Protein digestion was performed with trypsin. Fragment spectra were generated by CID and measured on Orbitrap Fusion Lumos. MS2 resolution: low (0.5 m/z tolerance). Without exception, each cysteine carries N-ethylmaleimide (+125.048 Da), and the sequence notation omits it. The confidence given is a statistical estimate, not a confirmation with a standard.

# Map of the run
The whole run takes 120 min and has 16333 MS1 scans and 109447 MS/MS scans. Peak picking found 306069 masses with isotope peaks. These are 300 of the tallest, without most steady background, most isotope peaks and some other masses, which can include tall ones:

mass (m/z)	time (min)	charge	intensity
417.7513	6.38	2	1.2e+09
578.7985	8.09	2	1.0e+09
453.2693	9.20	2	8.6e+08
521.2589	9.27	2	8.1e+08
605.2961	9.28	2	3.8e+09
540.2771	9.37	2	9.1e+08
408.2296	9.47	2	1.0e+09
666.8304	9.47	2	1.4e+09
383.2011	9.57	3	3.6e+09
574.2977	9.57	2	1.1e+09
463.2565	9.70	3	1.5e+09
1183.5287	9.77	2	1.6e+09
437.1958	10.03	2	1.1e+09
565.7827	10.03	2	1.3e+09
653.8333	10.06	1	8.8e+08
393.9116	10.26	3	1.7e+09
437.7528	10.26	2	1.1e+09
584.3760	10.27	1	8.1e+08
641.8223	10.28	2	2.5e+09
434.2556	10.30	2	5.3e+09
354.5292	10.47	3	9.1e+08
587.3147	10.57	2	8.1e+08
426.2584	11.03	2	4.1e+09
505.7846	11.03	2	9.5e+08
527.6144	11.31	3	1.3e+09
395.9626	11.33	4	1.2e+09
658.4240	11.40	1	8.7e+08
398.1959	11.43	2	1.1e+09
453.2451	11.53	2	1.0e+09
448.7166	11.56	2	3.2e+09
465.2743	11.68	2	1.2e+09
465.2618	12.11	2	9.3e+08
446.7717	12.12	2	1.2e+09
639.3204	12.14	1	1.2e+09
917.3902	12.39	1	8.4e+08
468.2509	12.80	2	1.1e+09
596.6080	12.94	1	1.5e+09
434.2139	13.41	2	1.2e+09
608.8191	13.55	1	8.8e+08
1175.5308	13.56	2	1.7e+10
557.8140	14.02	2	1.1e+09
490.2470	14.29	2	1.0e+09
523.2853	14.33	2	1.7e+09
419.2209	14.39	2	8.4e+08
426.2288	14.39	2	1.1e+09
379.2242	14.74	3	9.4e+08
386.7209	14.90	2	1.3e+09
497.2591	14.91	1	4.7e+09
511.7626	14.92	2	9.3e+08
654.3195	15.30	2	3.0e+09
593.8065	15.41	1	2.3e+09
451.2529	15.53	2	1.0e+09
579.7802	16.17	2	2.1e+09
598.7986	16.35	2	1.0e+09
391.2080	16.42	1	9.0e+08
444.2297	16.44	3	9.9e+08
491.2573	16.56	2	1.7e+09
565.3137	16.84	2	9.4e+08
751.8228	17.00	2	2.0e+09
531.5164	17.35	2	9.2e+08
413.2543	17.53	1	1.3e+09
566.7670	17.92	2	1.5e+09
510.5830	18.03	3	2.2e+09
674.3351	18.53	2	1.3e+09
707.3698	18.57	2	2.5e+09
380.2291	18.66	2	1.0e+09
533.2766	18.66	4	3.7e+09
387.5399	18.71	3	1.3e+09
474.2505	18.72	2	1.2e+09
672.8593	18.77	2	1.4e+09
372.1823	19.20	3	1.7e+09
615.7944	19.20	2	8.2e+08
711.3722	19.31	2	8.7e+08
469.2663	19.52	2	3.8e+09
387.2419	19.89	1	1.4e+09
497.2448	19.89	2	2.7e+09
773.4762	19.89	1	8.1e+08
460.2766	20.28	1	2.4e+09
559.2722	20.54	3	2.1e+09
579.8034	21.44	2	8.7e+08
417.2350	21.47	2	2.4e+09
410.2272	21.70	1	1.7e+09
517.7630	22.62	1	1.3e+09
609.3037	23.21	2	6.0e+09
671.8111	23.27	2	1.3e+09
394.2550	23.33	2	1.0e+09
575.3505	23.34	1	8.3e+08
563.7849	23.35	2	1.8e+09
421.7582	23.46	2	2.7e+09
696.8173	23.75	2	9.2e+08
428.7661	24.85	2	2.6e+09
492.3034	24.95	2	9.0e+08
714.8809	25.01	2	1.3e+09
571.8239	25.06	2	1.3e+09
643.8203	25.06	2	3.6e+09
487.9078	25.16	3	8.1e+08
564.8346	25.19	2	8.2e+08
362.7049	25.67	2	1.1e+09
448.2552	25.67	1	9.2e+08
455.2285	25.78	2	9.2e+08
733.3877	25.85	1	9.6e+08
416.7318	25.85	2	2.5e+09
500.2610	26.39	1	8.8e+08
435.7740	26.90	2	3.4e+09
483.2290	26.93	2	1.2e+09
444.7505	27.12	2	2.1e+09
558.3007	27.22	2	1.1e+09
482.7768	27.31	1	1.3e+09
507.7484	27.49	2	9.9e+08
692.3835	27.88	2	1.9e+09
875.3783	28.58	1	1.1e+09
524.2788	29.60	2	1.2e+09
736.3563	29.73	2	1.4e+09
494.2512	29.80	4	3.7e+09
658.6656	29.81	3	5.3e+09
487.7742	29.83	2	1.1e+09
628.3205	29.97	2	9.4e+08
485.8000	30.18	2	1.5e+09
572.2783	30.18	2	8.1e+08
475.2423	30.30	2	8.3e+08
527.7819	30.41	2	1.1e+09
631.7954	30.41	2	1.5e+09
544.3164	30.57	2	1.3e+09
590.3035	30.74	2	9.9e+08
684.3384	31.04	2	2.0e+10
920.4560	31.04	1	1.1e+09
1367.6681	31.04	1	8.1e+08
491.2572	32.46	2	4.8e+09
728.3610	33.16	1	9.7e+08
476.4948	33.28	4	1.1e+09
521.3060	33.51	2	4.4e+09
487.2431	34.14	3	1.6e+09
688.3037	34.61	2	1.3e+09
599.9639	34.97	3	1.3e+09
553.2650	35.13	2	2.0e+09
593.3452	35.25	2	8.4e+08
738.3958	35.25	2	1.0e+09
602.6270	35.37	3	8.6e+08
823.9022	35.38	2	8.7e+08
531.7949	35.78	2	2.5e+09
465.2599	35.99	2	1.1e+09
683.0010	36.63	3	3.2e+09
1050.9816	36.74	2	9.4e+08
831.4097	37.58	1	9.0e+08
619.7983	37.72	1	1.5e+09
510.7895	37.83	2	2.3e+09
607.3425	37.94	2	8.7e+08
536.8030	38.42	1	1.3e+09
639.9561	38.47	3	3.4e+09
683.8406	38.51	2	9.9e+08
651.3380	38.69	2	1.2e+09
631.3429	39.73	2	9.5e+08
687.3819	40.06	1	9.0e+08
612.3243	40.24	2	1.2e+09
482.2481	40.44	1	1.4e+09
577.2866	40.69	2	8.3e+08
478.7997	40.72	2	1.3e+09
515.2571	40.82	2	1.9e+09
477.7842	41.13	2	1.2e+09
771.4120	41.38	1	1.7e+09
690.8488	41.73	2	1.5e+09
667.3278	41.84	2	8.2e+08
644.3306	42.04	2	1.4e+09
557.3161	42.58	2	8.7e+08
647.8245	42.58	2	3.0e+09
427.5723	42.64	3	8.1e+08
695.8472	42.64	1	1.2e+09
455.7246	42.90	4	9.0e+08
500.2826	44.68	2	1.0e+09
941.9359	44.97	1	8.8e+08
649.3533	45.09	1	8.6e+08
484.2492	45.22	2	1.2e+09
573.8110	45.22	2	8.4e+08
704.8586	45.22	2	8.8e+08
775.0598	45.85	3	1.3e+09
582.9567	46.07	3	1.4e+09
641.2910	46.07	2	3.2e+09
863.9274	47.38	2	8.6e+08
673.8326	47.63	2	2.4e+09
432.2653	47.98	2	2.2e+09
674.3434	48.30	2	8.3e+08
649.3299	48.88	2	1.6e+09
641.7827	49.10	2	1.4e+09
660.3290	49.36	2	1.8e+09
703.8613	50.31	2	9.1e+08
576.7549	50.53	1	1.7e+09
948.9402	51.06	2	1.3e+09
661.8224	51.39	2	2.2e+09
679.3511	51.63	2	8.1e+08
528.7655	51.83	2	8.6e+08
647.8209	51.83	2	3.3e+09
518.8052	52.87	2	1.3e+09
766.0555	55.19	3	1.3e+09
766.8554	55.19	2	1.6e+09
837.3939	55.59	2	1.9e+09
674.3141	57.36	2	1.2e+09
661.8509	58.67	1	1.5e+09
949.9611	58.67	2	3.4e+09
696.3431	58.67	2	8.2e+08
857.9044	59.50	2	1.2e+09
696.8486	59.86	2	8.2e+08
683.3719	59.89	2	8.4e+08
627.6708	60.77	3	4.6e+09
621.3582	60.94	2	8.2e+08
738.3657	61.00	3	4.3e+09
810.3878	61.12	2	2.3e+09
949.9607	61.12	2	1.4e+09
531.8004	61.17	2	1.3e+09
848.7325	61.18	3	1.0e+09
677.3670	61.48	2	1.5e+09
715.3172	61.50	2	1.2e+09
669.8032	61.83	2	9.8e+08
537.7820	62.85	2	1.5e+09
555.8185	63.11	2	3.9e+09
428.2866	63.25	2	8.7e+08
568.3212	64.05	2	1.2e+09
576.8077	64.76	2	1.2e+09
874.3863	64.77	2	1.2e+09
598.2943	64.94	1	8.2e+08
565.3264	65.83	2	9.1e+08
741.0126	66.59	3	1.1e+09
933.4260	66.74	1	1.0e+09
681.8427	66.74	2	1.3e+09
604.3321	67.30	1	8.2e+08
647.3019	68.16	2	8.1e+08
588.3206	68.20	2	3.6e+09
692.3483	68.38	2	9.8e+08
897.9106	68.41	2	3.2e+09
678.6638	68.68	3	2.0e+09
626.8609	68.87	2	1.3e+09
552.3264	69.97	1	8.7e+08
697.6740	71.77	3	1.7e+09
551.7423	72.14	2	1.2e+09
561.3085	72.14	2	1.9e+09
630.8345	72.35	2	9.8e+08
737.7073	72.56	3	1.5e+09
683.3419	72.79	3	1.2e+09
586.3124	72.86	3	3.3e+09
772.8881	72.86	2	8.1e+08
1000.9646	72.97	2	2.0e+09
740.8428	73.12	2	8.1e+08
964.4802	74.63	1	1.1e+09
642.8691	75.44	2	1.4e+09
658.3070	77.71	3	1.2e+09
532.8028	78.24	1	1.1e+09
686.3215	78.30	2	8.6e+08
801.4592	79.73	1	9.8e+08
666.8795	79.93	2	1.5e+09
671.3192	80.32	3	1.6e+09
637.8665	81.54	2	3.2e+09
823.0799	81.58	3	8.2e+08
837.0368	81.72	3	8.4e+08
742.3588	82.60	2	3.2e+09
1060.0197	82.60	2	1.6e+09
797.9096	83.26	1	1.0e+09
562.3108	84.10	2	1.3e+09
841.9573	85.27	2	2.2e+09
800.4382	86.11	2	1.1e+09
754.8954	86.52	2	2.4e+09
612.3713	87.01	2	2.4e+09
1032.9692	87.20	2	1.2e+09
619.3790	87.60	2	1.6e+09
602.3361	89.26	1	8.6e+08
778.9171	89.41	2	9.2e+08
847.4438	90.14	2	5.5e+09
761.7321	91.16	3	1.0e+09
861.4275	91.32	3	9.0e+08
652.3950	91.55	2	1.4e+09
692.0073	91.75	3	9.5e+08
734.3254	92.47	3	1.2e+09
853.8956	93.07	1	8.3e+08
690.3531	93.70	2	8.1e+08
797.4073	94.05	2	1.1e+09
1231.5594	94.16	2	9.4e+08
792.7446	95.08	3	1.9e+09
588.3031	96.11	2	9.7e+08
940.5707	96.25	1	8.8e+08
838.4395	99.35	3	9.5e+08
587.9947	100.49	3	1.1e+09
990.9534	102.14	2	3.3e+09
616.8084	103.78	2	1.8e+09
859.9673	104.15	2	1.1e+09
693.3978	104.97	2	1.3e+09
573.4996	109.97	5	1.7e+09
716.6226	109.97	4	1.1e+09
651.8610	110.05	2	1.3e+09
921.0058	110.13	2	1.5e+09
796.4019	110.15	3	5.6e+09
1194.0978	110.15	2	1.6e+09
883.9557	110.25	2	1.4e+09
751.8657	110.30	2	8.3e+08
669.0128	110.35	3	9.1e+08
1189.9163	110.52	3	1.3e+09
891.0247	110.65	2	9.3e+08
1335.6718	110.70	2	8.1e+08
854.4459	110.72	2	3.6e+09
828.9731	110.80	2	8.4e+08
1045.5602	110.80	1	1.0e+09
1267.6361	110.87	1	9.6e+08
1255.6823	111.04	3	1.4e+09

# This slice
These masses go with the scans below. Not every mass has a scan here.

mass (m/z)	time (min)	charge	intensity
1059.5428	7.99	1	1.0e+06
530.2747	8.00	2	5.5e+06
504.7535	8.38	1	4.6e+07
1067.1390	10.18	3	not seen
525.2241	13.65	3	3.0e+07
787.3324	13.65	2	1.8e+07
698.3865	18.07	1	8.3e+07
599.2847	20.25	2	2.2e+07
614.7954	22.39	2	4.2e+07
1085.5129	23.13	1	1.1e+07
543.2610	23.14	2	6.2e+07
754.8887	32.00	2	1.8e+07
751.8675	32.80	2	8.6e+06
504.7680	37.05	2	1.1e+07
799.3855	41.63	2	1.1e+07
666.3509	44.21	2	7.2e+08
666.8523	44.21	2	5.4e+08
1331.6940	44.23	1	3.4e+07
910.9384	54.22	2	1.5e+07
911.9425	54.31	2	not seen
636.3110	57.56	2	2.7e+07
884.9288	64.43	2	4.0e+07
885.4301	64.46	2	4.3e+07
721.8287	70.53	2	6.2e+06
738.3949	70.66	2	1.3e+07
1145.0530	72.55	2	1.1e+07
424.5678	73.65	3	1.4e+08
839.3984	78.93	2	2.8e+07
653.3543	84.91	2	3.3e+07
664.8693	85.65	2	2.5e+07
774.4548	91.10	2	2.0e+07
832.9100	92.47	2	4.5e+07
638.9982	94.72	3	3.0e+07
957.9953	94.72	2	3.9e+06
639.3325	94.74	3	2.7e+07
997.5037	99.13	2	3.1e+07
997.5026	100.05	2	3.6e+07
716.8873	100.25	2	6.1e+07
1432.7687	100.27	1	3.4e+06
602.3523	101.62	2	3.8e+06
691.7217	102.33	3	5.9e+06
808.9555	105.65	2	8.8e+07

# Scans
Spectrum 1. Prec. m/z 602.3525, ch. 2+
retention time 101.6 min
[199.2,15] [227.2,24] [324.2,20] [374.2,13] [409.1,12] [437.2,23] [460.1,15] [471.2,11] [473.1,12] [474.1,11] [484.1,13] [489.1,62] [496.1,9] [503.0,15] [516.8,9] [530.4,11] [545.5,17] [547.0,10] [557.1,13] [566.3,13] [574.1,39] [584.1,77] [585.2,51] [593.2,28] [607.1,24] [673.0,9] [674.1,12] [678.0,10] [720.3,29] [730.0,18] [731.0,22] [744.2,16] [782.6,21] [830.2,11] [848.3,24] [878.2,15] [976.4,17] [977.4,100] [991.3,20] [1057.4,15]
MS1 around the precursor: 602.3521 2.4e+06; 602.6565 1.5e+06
What each peak is: 460.1 (y4), 607.1 (y5), 720.3 (y6), 848.3 (y7), 977.4 (y8), 489.1 (y8++), 484.1 (b4), 744.2 (b6), 1057.4 (b9), 593.2 (precursor-H2O++)
Putative peptide: LLEQIFEIAK
Est. probability: 99%

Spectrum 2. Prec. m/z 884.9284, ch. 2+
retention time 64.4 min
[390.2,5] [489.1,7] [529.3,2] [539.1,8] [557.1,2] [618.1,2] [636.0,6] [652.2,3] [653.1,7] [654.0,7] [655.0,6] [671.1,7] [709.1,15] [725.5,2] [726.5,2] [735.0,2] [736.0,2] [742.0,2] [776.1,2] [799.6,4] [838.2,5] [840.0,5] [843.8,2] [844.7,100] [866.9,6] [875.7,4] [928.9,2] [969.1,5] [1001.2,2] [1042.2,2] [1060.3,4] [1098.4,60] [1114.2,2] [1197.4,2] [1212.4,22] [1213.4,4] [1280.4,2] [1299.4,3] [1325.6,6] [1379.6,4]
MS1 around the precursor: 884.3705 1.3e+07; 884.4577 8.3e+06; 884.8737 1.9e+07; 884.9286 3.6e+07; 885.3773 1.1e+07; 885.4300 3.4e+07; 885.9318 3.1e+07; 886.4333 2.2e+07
What each peak is: 390.2 (y3), 489.1 (y4), 652.2 (y5), 709.1 (y6), 838.2 (y7), 1001.2 (y8), 1098.4 (y9), 1212.4 (y10), 1325.6 (y11), 799.6 (y14++), 671.1 (b7), 1060.3 (b10), 1280.4 (b12), 1379.6 (b13), 539.1 (b6-H2O), 653.1 (b7-H2O), 875.7 (precursor-H2O++), 1213.4 (y10 M+1)
Putative peptide: GLDGTLNPYEGYVQSR
Est. probability: 99%

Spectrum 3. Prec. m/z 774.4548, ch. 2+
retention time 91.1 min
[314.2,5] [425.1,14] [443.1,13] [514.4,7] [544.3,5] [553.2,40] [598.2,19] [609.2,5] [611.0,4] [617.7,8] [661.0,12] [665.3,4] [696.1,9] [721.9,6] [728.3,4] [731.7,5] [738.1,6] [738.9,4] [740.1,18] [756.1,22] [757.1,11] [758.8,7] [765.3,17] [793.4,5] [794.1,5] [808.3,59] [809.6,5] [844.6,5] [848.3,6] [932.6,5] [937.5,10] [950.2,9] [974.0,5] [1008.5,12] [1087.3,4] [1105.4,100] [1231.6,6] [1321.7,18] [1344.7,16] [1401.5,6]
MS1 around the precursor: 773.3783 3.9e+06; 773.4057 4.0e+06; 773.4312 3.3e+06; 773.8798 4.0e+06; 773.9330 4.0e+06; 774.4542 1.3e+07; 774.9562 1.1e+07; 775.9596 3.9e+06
What each peak is: 598.2 (y6), 808.3 (y8), 937.5 (y9), 1008.5 (y10), 1105.4 (y11), 553.2 (y11++), 617.7 (y12++), 1321.7 (y13), 314.2 (b3), 443.1 (b4), 611.0 (b6), 740.1 (b7), 950.2 (b9), 1231.6 (b12), 1344.7 (b13), 1401.5 (b14), 544.3 (y11-H2O++), 425.1 (b4-H2O), 765.3 (precursor-H2O++)
Putative peptide: ILSEPAEPLPLAIGK
Est. probability: 99%

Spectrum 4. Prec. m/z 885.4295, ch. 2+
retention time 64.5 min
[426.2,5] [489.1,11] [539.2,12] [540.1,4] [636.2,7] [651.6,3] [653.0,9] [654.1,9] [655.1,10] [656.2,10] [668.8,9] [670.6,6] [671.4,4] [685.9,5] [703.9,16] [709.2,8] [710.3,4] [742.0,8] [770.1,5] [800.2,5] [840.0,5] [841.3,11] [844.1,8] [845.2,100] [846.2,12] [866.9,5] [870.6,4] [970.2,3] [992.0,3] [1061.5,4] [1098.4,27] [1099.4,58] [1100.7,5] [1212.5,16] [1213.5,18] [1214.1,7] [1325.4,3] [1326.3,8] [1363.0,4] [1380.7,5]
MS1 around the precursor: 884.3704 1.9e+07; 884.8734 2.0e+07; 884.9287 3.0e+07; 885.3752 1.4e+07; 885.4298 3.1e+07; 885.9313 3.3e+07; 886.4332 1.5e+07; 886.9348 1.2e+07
What each peak is: 489.1 (y4), 709.2 (y6), 1098.4 (y9), 1212.5 (y10), 1325.4 (y11), 671.4 (b7), 426.2 (b5-H2O), 539.2 (b6-H2O), 653.0 (b7-H2O), 1099.4 (b11-H2O), 540.1 (b6-H2O M+1), 710.3 (y6 M+1)
Putative peptide: GLDGTLNPYEGYVQSR selected as M+1
Est. probability: 90%

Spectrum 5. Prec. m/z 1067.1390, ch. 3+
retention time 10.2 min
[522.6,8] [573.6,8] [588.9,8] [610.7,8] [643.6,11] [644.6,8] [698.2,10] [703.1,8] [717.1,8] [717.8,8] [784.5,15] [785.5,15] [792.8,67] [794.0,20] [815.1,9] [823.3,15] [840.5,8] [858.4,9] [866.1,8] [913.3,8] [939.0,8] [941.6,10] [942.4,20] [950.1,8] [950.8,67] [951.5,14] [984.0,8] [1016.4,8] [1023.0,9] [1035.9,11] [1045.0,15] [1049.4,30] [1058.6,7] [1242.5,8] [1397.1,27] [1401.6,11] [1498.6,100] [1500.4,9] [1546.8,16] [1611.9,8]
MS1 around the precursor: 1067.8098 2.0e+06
What each peak is: nothing assigned
Putative peptide: unknown

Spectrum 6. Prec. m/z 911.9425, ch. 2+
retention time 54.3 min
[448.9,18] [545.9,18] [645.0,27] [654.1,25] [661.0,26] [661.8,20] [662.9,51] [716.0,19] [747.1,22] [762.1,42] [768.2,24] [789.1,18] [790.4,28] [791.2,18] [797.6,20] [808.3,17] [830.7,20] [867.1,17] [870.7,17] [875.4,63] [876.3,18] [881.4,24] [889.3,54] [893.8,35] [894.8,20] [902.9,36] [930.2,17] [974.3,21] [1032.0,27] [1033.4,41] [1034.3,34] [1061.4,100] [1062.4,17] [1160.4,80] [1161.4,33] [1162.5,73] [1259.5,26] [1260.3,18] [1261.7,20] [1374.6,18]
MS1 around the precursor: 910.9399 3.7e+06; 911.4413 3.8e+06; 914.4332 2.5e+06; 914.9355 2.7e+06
What each peak is: 654.1 (y6), 768.2 (y7), 1160.4 (y10), 1259.5 (y11), 661.0 (b6), 789.1 (b7), 902.9 (precursor-NH3++), 1161.4 (y10 M+1), 1260.3 (y11 M+1)
Putative peptide: IDYVAVQTYNGYTGEK selected as M+2
Est. probability: 50%
Next best: something else, 50%

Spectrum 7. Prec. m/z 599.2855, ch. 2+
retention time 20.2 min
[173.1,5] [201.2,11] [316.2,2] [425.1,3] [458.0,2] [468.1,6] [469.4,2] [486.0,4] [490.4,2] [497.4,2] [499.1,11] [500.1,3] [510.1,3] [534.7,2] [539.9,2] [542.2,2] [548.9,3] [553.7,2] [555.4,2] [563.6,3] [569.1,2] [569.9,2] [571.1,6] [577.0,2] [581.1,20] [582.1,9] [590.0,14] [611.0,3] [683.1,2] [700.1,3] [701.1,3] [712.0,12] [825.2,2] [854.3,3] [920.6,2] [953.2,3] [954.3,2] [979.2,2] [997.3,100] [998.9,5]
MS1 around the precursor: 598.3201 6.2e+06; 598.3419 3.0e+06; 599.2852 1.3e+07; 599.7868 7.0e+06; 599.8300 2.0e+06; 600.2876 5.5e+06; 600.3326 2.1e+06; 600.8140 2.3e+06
What each peak is: 425.1 (y3), 611.0 (y5), 712.0 (y6), 825.2 (y7), 997.3 (y9), 499.1 (y9++), 201.2 (b2), 486.0 (b5), 468.1 (b5-H2O), 569.1 (b6-H2O), 173.1 (a2), 590.0 (precursor-H2O++)
Putative peptide: TVN[Deamidated]GITADYDK
Est. probability: 99%

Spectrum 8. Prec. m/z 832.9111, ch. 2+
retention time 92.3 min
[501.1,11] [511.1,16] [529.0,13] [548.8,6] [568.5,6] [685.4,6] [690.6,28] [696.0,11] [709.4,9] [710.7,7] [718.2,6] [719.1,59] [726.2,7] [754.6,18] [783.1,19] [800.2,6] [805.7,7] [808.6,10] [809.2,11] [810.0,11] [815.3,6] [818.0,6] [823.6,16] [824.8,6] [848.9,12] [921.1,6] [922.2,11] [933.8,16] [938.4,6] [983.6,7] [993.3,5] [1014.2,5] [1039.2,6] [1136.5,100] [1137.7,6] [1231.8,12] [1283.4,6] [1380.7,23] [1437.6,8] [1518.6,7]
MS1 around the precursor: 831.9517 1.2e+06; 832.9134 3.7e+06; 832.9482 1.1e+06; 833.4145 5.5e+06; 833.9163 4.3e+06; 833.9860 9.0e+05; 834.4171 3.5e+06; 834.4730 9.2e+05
What each peak is: 696.0 (y6), 809.2 (y7), 938.4 (y8), 1136.5 (y10), 568.5 (y10++), 1283.4 (y11), 1380.7 (y12), 690.6 (y12++), 1437.6 (y13), 719.1 (y13++), 754.6 (y14++), 783.1 (y15++), 529.0 (b6), 1518.6 (b15), 511.1 (b6-H2O), 709.4 (b8-H2O), 501.1 (a6), 823.6 (precursor-H2O++)
Putative peptide: VGAGPFPTELFDETGK
Est. probability: 99%

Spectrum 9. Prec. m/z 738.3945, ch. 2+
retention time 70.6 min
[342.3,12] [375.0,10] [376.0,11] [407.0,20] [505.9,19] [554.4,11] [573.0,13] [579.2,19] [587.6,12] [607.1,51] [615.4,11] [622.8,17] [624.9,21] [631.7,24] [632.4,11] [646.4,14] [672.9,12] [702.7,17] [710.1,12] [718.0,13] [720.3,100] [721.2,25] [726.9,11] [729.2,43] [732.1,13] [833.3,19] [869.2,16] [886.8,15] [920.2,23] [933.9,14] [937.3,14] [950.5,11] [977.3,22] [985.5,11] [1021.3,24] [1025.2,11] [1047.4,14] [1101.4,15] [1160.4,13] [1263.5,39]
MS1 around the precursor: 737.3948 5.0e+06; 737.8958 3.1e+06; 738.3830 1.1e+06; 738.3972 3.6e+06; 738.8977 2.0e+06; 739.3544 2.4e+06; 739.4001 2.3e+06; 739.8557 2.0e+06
What each peak is: 505.9 (y4), 607.1 (y5), 720.3 (y6), 833.3 (y7), 920.2 (y8), 1021.3 (y9), 1263.5 (y11), 632.4 (y11++), 869.2 (b8), 729.2 (precursor-H2O++), 721.2 (y6 M+1)
Putative peptide: VIIETSLLTDDEK
Est. probability: 99%

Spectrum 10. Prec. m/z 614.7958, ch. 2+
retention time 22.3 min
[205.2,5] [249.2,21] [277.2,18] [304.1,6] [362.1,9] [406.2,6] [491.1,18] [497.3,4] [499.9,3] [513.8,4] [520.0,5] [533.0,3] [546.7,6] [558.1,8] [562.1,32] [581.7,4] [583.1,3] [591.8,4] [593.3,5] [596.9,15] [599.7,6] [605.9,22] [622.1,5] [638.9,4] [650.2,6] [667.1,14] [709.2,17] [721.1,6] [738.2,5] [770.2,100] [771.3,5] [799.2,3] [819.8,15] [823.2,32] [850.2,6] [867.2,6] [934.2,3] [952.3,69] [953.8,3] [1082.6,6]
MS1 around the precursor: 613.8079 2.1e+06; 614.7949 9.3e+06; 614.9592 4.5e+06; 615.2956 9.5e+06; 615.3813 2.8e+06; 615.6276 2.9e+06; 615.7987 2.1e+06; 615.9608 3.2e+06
What each peak is: 362.1 (y3), 491.1 (y4), 562.1 (y5), 709.2 (y6), 823.2 (y7), 952.3 (y8), 558.1 (y9++), 277.2 (b2), 406.2 (b3), 520.0 (b4), 667.1 (b5), 738.2 (b6), 867.2 (b7), 934.2 (y8-H2O), 650.2 (b5-NH3), 721.1 (b6-NH3), 850.2 (b7-NH3), 249.2 (a2), 605.9 (precursor-H2O++)
Putative peptide: LYENFAENTK
Est. probability: 99%

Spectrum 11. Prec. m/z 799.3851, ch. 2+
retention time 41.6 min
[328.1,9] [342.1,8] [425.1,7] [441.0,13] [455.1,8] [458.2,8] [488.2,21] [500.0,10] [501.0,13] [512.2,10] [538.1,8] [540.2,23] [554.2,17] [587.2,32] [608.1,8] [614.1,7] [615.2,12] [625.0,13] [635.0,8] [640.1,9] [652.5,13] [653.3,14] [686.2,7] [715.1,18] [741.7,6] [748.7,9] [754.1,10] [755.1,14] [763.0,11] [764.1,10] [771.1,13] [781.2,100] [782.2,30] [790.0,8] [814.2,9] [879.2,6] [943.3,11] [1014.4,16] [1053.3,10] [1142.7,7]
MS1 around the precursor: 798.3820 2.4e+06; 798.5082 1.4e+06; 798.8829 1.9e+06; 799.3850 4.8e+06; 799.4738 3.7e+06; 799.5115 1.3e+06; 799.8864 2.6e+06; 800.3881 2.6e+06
What each peak is: nothing assigned
Putative peptide: unassigned

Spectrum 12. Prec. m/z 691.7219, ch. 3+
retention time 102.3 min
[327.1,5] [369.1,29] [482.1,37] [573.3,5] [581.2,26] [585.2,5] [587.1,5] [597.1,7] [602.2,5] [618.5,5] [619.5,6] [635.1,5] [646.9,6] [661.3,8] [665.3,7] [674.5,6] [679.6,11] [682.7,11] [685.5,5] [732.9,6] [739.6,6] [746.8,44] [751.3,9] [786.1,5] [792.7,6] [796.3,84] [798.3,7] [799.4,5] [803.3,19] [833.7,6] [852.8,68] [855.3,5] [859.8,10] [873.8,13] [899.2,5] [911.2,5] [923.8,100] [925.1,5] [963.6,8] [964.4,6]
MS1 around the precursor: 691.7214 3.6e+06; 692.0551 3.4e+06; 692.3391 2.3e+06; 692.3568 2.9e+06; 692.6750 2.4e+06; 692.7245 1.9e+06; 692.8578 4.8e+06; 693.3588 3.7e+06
What each peak is: 369.1 (y3), 482.1 (y4), 751.3 (y7), 803.3 (y15++), 859.8 (y16++), 923.8 (y18++), 796.3 (b16++), 852.8 (b17++), 327.1 (a4), 581.2 (y5 or b6), 746.8 (y14++ or b15++)
Putative peptide: IIGAIIMVHGDDSGLVLPPR
Est. probability: 90%

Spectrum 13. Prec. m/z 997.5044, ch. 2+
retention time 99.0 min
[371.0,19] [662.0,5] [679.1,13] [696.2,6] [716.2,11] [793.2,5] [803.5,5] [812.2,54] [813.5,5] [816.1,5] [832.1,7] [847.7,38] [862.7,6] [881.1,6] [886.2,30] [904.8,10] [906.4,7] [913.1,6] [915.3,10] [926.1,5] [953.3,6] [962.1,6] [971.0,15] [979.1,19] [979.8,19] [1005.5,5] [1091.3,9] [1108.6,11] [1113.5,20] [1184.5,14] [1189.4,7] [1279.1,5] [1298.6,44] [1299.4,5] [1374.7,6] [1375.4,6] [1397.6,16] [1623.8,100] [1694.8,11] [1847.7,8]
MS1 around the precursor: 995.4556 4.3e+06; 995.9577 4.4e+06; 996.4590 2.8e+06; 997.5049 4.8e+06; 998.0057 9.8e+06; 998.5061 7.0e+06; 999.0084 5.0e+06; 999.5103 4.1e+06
What each peak is: 716.2 (y5), 886.2 (y7), 1113.5 (y9), 1184.5 (y10), 1298.6 (y11), 1397.6 (y12), 1623.8 (y14), 812.2 (y14++), 1694.8 (y15), 847.7 (y15++), 904.8 (y16++), 371.0 (b4), 696.2 (b7), 881.1 (b9), 1108.6 (b11), 1847.7 (b17), 803.5 (y14-H2O++), 679.1 (b7-NH3), 793.2 (b8-NH3), 1091.3 (b11-NH3)
Putative peptide: NANAPEVNANLGLCELVK
Est. probability: 99%

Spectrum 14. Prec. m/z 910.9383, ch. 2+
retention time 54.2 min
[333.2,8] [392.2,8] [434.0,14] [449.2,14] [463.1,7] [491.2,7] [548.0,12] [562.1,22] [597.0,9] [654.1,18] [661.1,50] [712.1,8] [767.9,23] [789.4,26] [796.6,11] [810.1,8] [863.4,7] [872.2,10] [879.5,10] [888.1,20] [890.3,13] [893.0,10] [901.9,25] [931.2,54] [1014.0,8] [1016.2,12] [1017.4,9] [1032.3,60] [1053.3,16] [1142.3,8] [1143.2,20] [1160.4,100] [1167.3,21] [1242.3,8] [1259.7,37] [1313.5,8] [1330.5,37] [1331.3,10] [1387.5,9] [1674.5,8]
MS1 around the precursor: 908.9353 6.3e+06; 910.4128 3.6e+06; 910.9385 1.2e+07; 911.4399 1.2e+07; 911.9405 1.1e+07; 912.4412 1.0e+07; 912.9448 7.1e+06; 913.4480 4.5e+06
What each peak is: 333.2 (y3), 434.0 (y4), 597.0 (y5), 654.1 (y6), 767.9 (y7), 931.2 (y8), 1032.3 (y9), 1160.4 (y10), 1259.7 (y11), 1330.5 (y12), 796.6 (y14++), 392.2 (b3), 491.2 (b4), 562.1 (b5), 661.1 (b6), 789.4 (b7), 890.3 (b8), 1053.3 (b9), 1167.3 (b10), 1387.5 (b12), 1674.5 (b15), 1142.3 (y10-H2O), 1143.2 (y10-NH3), 1242.3 (y11-NH3), 1313.5 (y12-NH3), 872.2 (b8-H2O), 463.1 (a4), 901.9 (precursor-H2O++), 1331.3 (y12 M+1)
Putative peptide: IDYVAVQTYNGYTGEK
Est. probability: 99%

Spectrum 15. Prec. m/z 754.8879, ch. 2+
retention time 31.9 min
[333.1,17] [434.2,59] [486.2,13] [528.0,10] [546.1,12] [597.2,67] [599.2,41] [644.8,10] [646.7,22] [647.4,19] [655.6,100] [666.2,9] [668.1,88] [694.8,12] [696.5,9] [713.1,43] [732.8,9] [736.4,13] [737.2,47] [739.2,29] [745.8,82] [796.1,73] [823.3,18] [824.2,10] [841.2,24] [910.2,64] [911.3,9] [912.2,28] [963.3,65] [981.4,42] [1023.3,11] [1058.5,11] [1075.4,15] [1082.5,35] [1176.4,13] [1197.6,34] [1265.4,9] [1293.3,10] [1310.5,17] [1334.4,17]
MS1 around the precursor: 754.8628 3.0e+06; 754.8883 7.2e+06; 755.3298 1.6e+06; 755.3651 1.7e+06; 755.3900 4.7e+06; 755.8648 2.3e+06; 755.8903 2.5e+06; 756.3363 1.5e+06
What each peak is: 333.1 (y3), 434.2 (y4), 597.2 (y5), 668.1 (y6), 739.2 (y7), 796.1 (y8), 910.2 (y9), 981.4 (y10), 1082.5 (y11), 1197.6 (y12), 1310.5 (y13), 655.6 (y13++), 528.0 (b5), 599.2 (b6), 713.1 (b7), 841.2 (b9), 912.2 (b10), 1075.4 (b11), 1176.4 (b12), 1334.4 (b14), 646.7 (y13-H2O++), 823.3 (b9-H2O), 1058.5 (b11-NH3), 745.8 (precursor-H2O++), 824.2 (b9-H2O M+1), 911.3 (y9 M+1)
Putative peptide: VVLDTANGAAYTSAR
Est. probability: 99%

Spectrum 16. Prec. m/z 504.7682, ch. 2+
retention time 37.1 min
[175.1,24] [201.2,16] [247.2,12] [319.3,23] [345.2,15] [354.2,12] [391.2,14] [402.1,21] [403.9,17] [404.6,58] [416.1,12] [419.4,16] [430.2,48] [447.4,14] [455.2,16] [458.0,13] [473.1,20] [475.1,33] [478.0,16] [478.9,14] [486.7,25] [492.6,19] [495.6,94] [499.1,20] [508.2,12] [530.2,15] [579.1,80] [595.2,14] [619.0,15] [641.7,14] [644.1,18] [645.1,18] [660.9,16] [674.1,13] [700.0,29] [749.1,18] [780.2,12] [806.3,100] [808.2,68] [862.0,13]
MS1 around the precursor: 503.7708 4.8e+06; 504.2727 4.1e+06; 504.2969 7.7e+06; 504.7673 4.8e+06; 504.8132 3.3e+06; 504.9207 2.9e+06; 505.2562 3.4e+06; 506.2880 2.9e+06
What each peak is: 175.1 (y1), 345.2 (y3), 508.2 (y4), 579.1 (y5), 749.1 (y7), 806.3 (y8), 430.2 (b5), 495.6 (precursor-H2O++)
Putative peptide: AMGGIAYGLR
Est. probability: 99%

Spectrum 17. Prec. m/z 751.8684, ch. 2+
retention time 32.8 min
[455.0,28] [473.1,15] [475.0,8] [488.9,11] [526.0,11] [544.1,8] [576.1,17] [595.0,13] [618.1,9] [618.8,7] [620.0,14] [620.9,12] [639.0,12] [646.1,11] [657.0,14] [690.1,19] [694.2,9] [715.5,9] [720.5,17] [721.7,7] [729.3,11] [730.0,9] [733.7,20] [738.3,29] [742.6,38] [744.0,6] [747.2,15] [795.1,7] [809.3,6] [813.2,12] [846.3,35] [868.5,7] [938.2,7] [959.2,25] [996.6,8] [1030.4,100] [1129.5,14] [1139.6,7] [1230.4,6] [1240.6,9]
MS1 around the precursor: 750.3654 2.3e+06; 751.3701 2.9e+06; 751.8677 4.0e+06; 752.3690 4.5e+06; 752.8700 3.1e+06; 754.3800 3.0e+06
What each peak is: 488.9 (y4), 576.1 (y5), 690.1 (y6), 747.2 (y7), 846.3 (y8), 959.2 (y9), 1030.4 (y10), 1129.5 (y11), 1230.4 (y12), 473.1 (b5), 544.1 (b6), 657.0 (b7), 813.2 (b9), 455.0 (b5-H2O), 526.0 (b6-H2O), 738.3 (b8-H2O), 795.1 (b9-H2O), 742.6 (precursor-H2O++)
Putative peptide: SGQTVALVGNSGCGK
Est. probability: 99%

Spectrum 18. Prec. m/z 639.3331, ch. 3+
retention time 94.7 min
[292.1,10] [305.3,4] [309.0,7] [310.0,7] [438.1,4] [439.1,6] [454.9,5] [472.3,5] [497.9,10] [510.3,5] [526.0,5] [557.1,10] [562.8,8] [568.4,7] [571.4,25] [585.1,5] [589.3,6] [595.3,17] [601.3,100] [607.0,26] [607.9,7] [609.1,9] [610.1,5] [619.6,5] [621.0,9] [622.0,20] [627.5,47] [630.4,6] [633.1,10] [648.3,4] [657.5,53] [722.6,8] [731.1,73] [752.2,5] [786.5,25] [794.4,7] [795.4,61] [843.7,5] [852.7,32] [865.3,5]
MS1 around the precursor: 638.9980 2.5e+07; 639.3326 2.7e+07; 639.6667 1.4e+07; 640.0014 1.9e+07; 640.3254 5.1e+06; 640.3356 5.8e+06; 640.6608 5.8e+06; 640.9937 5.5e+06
What each peak is: 472.3 (y4), 609.1 (y5), 305.3 (y5++), 497.9 (y9++), 571.4 (y10++), 607.0 (y11++), 657.5 (y12++), 731.1 (y13++), 795.4 (y14++), 852.7 (y15++), 601.3 (y16+++), 438.1 (b4-NH3), 722.6 (y6 or b13++), 633.1 (precursor-H2O+++)
Putative peptide: NPDQFTAFNTGLHALLR selected as M+1
Est. probability: 99%

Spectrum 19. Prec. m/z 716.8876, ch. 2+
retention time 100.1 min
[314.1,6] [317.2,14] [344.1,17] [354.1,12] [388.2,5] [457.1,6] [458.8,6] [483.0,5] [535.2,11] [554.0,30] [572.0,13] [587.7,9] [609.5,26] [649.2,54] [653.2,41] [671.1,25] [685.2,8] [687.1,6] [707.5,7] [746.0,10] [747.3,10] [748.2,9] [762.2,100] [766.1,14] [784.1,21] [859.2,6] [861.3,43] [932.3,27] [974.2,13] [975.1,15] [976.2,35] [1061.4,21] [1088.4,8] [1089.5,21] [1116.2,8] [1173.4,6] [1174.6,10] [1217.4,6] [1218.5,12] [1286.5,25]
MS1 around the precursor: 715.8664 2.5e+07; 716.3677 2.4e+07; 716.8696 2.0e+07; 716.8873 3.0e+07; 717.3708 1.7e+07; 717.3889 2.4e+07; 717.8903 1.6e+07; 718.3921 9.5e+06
What each peak is: 317.2 (y3), 388.2 (y4), 535.2 (y5), 649.2 (y6), 762.2 (y7), 861.3 (y8), 932.3 (y9), 1061.4 (y10), 1174.6 (y11), 587.7 (y11++), 572.0 (b5), 671.1 (b6), 784.1 (b7), 1173.4 (b11), 1286.5 (b12), 354.1 (b3-H2O), 483.0 (b4-H2O), 554.0 (b5-H2O), 653.2 (b6-H2O), 344.1 (a3), 1088.4 (a10)
Putative peptide: EEIEAVINFAGLK
Est. probability: 99%

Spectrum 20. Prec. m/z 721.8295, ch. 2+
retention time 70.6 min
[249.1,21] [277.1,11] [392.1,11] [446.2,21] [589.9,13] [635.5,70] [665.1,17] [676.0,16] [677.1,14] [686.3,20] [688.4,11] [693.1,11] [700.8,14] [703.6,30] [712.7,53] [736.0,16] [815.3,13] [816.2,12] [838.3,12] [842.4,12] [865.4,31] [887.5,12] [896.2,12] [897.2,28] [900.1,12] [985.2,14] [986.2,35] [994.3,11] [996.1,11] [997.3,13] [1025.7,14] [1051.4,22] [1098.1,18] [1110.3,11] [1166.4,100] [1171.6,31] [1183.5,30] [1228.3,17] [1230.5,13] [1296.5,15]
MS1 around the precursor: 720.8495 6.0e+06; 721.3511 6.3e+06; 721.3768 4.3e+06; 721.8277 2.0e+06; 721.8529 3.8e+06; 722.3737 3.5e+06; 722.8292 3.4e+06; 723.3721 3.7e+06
What each peak is: 865.4 (y6), 994.3 (y7), 1051.4 (y8), 1166.4 (y9), 277.1 (b2), 392.1 (b3), 1183.5 (b9), 1296.5 (b10), 249.1 (a2), 712.7 (precursor-H2O++)
Putative peptide: LYDGEECFTIK
Est. probability: 99%

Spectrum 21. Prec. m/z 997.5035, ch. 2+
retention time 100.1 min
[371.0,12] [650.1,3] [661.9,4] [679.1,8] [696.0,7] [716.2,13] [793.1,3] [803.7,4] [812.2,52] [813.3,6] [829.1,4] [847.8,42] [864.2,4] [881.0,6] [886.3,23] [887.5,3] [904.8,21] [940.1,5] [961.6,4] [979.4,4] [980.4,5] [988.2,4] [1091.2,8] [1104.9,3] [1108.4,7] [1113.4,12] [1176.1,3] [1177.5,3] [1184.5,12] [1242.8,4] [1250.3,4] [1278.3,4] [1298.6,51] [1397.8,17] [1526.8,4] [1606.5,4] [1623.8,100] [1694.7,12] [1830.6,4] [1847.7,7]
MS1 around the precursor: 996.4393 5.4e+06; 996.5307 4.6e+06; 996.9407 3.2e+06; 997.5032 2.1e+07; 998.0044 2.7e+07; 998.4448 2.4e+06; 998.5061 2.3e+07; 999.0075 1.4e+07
The same precursor as scan 13. Shared peaks include that scan's y10, y11, y12, y14, y14++, y15, y15++ and y16++.
What each peak is: 716.2 (y5), 829.1 (y6), 886.3 (y7), 1113.4 (y9), 1184.5 (y10), 1298.6 (y11), 1397.8 (y12), 1526.8 (y13), 1623.8 (y14), 812.2 (y14++), 1694.7 (y15), 847.8 (y15++), 904.8 (y16++), 371.0 (b4), 696.0 (b7), 1108.4 (b11), 1278.3 (b13), 1847.7 (b17), 679.1 (b7-NH3), 793.1 (b8-NH3), 864.2 (b9-NH3), 1091.2 (b11-NH3), 1830.6 (b17-NH3), 988.2 (precursor-H2O++)
Putative peptide: NANAPEVNANLGLCELVK
Est. probability: 99%

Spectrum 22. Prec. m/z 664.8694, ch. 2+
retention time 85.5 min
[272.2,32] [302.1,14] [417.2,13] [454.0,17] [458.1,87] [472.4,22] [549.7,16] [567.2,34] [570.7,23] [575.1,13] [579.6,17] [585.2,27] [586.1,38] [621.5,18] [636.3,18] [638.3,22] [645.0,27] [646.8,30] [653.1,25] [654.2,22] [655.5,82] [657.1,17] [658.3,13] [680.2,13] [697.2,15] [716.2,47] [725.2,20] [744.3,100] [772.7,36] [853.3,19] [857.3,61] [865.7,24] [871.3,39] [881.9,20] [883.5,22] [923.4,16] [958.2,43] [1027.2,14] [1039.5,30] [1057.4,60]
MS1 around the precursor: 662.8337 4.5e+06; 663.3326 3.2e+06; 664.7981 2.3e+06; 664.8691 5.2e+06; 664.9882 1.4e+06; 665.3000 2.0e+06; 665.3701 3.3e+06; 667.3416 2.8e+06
What each peak is: 272.2 (y2), 458.1 (y3), 586.1 (y4), 657.1 (y5), 744.3 (y6), 857.3 (y7), 958.2 (y8), 579.6 (y10++), 636.3 (y11++), 472.4 (b5), 585.2 (b6), 871.3 (b9), 1057.4 (b10), 454.0 (b5-H2O), 567.2 (b6-H2O), 725.2 (b8-H2O), 853.3 (b9-H2O), 1039.5 (b10-H2O), 655.5 (precursor-H2O++)
Putative peptide: GLSLTLSAQWPR
Est. probability: 99%

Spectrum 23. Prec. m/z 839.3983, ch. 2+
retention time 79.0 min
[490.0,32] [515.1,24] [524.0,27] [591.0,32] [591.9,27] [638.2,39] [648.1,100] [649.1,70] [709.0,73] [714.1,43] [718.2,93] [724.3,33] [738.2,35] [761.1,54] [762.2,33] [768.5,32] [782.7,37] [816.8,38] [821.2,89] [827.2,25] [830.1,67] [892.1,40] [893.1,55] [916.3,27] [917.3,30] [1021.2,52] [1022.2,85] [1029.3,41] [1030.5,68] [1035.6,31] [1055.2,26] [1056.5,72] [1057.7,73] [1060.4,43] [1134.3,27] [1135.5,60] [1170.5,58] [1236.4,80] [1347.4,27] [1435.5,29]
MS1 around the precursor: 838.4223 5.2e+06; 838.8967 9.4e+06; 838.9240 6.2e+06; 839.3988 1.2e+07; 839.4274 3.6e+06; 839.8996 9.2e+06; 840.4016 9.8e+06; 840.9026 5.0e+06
What each peak is: 490.0 (y3), 591.0 (y4), 648.1 (y5), 761.1 (y6), 892.1 (y7), 1021.2 (y8), 1134.3 (y9), 916.3 (b8), 1029.3 (b9), 638.2 (b6-H2O), 515.1 (a5), 762.2 (y6 M+1)
Putative peptide: LEQATLEMLGTCDK selected as M+1
Est. probability: 99%

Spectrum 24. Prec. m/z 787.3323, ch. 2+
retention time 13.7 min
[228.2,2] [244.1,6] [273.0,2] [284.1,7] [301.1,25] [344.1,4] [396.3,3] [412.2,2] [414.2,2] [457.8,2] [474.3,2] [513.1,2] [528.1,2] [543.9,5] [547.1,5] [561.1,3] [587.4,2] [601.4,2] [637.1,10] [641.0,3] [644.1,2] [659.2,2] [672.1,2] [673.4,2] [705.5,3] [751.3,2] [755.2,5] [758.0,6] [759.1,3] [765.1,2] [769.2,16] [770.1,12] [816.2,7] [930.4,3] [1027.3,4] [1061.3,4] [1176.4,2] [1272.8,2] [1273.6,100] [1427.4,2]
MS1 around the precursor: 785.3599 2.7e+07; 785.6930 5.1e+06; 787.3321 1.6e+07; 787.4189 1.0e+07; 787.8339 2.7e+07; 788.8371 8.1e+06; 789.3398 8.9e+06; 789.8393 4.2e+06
What each peak is: 547.1 (y5), 816.2 (y8), 930.4 (y9), 1061.3 (y10), 1273.6 (y12), 637.1 (y12++), 301.1 (b2), 513.1 (b4), 758.0 (b6), 1027.3 (b9), 1427.4 (b13), 273.0 (a2), 759.1 (b6 M+1)
Putative peptide: YHPDMNPGDAEAEK
Est. probability: 99%

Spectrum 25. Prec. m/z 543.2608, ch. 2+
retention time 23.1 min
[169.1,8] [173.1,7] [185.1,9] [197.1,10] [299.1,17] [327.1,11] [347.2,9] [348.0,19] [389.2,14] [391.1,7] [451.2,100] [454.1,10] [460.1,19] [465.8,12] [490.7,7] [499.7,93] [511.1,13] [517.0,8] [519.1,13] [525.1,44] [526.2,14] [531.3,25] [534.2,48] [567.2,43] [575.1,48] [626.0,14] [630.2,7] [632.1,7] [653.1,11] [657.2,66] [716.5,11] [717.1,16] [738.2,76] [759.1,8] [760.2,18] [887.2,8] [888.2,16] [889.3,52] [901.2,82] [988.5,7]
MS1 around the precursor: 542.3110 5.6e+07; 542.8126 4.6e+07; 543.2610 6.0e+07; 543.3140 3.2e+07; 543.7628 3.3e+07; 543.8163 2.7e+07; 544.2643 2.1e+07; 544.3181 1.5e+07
What each peak is: 347.2 (y3), 460.1 (y4), 575.1 (y5), 738.2 (y6), 901.2 (y7), 451.2 (y7++), 499.7 (y8++), 185.1 (b2), 348.0 (b3), 511.1 (b4), 490.7 (y8-H2O++), 534.2 (precursor-H2O++)
Putative peptide: SPYYDIAEK
Est. probability: 95%

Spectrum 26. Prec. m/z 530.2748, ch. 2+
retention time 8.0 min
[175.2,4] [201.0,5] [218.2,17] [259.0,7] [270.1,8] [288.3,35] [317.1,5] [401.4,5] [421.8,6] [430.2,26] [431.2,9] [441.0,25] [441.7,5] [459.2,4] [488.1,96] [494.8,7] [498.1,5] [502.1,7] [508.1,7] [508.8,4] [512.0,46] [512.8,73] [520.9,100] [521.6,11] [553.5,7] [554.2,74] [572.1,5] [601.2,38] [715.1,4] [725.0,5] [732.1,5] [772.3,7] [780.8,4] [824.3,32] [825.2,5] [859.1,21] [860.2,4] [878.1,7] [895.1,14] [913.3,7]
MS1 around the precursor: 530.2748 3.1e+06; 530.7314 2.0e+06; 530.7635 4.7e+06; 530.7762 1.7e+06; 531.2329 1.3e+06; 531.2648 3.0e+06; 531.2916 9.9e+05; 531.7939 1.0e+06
What each peak is: 218.2 (y2), 488.1 (y5), 601.2 (y6), 772.3 (y8), 859.1 (y9), 430.2 (y9++), 288.3 (b3), 459.2 (b5), 572.1 (b6), 270.1 (b3-H2O), 441.0 (b5-H2O), 554.2 (b6-H2O), 824.3 (b9-H2O), 895.1 (b10-H2O), 520.9 (precursor-H2O++), 860.2 (y9 M+1)
Putative peptide: EASGNIGNVAK
Est. probability: 99%

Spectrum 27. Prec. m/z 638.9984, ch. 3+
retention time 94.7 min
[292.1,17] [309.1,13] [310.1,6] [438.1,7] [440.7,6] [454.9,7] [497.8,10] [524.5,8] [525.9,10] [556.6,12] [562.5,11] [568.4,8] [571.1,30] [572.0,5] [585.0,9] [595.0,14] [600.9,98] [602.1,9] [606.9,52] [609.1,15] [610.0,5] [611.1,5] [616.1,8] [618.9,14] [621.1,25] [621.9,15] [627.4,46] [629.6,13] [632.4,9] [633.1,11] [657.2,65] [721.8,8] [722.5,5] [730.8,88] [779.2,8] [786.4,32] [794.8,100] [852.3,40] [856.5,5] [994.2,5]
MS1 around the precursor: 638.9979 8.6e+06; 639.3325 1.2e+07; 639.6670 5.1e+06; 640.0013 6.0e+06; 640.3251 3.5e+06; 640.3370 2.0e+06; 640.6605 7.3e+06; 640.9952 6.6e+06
What each peak is: 440.7 (y8++), 497.8 (y9++), 571.1 (y10++), 606.9 (y11++), 657.2 (y12++), 730.8 (y13++), 794.8 (y14++), 852.3 (y15++), 602.1 (b5), 562.5 (y10-H2O++), 309.1 (b3-H2O), 438.1 (b4-NH3), 633.1 (precursor-H2O+++)
Putative peptide: NPDQFTAFNTGLHALLR
Est. probability: 99%

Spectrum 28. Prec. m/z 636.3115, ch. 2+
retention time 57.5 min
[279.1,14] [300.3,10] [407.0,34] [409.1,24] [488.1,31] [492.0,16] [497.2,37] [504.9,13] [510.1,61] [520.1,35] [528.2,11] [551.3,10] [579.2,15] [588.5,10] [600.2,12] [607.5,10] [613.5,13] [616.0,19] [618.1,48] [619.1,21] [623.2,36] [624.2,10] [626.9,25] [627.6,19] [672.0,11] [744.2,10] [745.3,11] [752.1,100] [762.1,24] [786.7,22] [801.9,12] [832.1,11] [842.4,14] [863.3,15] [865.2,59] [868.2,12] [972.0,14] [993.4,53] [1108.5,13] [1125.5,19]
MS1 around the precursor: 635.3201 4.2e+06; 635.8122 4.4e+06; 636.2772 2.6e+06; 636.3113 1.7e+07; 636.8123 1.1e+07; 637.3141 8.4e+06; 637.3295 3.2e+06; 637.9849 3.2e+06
What each peak is: nothing assigned
Putative peptide: no peptide assigned

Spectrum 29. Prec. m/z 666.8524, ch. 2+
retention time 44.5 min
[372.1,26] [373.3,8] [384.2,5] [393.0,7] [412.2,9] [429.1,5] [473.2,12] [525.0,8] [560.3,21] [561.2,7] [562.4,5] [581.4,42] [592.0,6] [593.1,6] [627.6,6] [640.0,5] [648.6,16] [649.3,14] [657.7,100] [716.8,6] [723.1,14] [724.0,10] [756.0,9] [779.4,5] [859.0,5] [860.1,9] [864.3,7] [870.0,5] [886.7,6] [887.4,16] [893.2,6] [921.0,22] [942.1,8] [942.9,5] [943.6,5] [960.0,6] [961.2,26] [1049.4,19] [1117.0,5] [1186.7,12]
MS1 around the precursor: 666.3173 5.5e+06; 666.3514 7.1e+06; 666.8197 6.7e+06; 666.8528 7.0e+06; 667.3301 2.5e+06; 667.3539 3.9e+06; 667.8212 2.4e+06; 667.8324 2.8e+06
What each peak is: 372.1 (y3), 473.2 (y4), 581.4 (y12++), 412.2 (b5), 384.2 (a5), 657.7 (precursor-H2O++)
Putative peptide: GIIGAGFDAGTPQK selected as M+1
Est. probability: 45%
Next best: something else, 55%

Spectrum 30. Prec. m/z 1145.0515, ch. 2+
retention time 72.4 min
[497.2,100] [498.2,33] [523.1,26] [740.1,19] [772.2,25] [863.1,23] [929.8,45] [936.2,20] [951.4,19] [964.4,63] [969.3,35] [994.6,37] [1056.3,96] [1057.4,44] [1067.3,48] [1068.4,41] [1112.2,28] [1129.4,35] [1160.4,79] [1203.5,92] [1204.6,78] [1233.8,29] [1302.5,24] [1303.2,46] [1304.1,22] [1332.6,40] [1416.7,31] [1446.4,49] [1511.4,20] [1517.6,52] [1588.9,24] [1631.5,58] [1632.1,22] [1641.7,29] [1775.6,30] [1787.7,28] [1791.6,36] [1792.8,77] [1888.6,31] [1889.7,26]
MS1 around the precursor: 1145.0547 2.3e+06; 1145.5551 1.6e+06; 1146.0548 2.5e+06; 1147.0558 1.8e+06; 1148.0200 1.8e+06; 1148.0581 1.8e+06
What each peak is: nothing assigned
Putative peptide: unknown

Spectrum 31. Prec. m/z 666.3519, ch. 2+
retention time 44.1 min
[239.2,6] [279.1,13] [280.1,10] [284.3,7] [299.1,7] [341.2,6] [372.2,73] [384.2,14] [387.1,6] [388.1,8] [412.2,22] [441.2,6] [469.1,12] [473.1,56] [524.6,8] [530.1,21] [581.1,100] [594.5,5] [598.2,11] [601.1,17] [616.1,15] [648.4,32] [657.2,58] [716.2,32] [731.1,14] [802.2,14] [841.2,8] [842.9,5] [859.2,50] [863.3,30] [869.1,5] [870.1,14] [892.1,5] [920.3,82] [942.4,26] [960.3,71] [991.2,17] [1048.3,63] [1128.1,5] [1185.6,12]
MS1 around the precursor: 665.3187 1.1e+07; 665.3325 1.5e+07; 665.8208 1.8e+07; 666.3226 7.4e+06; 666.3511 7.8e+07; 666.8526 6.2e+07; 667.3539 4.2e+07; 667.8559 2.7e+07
What each peak is: 372.2 (y3), 473.1 (y4), 530.1 (y5), 601.1 (y6), 716.2 (y7), 863.3 (y8), 920.3 (y9), 991.2 (y10), 1048.3 (y11), 524.6 (y11++), 581.1 (y12++), 341.2 (b4), 412.2 (b5), 469.1 (b6), 616.1 (b7), 731.1 (b8), 802.2 (b9), 859.2 (b10), 960.3 (b11), 1185.6 (b13), 598.2 (b7-H2O), 841.2 (b10-H2O), 942.4 (b11-H2O), 384.2 (a5), 441.2 (a6), 657.2 (precursor-H2O++)
Putative peptide: GIIGAGFDAGTPQK
Est. probability: 99%

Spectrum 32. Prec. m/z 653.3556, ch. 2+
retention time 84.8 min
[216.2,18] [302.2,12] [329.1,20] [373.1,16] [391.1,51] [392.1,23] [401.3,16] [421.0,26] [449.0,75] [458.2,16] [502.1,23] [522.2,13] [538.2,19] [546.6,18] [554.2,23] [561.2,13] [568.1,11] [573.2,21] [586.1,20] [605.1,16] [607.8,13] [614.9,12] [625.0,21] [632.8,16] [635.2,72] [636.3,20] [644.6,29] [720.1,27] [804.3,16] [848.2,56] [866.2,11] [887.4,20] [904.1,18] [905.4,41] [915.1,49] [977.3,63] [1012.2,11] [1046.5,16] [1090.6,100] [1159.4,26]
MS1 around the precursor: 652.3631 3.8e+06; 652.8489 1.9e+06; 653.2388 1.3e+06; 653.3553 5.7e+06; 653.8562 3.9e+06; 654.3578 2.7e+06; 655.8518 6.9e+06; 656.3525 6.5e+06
What each peak is: 373.1 (y3), 502.1 (y4), 573.2 (y5), 720.1 (y6), 848.2 (y8), 977.3 (y9), 1090.6 (y10), 329.1 (b3), 458.2 (b4), 586.1 (b6), 804.3 (b8), 1046.5 (b10), 1159.4 (b11), 568.1 (b6-H2O)
Putative peptide: SQIEGAFAELIK
Est. probability: 99%

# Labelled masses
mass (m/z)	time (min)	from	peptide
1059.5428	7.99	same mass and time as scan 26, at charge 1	EASGNIGNVAK
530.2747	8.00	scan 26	EASGNIGNVAK
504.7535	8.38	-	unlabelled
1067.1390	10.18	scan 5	unlabelled
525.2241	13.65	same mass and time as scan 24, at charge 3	YHPDMNPGDAEAEK
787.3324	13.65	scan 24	YHPDMNPGDAEAEK
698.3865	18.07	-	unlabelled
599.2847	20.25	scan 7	TVN[Deamidated]GITADYDK
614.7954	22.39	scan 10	LYENFAENTK
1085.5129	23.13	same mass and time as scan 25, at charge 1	SPYYDIAEK
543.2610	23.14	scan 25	SPYYDIAEK
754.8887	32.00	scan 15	VVLDTANGAAYTSAR
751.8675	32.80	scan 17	SGQTVALVGNSGCGK
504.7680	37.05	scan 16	AMGGIAYGLR
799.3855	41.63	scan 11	unlabelled
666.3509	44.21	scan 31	GIIGAGFDAGTPQK
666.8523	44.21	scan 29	GIIGAGFDAGTPQK selected as M+1 (only a guess)
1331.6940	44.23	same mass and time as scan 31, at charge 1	GIIGAGFDAGTPQK
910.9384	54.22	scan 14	IDYVAVQTYNGYTGEK
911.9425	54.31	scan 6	IDYVAVQTYNGYTGEK selected as M+2 (uncertain)
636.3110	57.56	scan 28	unlabelled
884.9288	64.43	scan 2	GLDGTLNPYEGYVQSR
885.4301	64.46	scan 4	GLDGTLNPYEGYVQSR selected as M+1
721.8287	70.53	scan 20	LYDGEECFTIK
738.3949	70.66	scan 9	VIIETSLLTDDEK
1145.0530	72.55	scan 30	unlabelled
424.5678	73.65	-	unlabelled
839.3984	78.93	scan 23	LEQATLEMLGTCDK selected as M+1
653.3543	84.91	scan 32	SQIEGAFAELIK
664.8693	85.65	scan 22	GLSLTLSAQWPR
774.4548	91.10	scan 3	ILSEPAEPLPLAIGK
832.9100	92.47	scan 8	VGAGPFPTELFDETGK
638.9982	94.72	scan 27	NPDQFTAFNTGLHALLR
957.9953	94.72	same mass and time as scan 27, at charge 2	NPDQFTAFNTGLHALLR
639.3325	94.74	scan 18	NPDQFTAFNTGLHALLR selected as M+1
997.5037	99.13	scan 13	NANAPEVNANLGLCELVK
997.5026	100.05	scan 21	NANAPEVNANLGLCELVK
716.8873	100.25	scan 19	EEIEAVINFAGLK
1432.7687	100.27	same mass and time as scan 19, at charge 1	EEIEAVINFAGLK
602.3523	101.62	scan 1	LLEQIFEIAK
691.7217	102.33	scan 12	IIGAIIMVHGDDSGLVLPPR
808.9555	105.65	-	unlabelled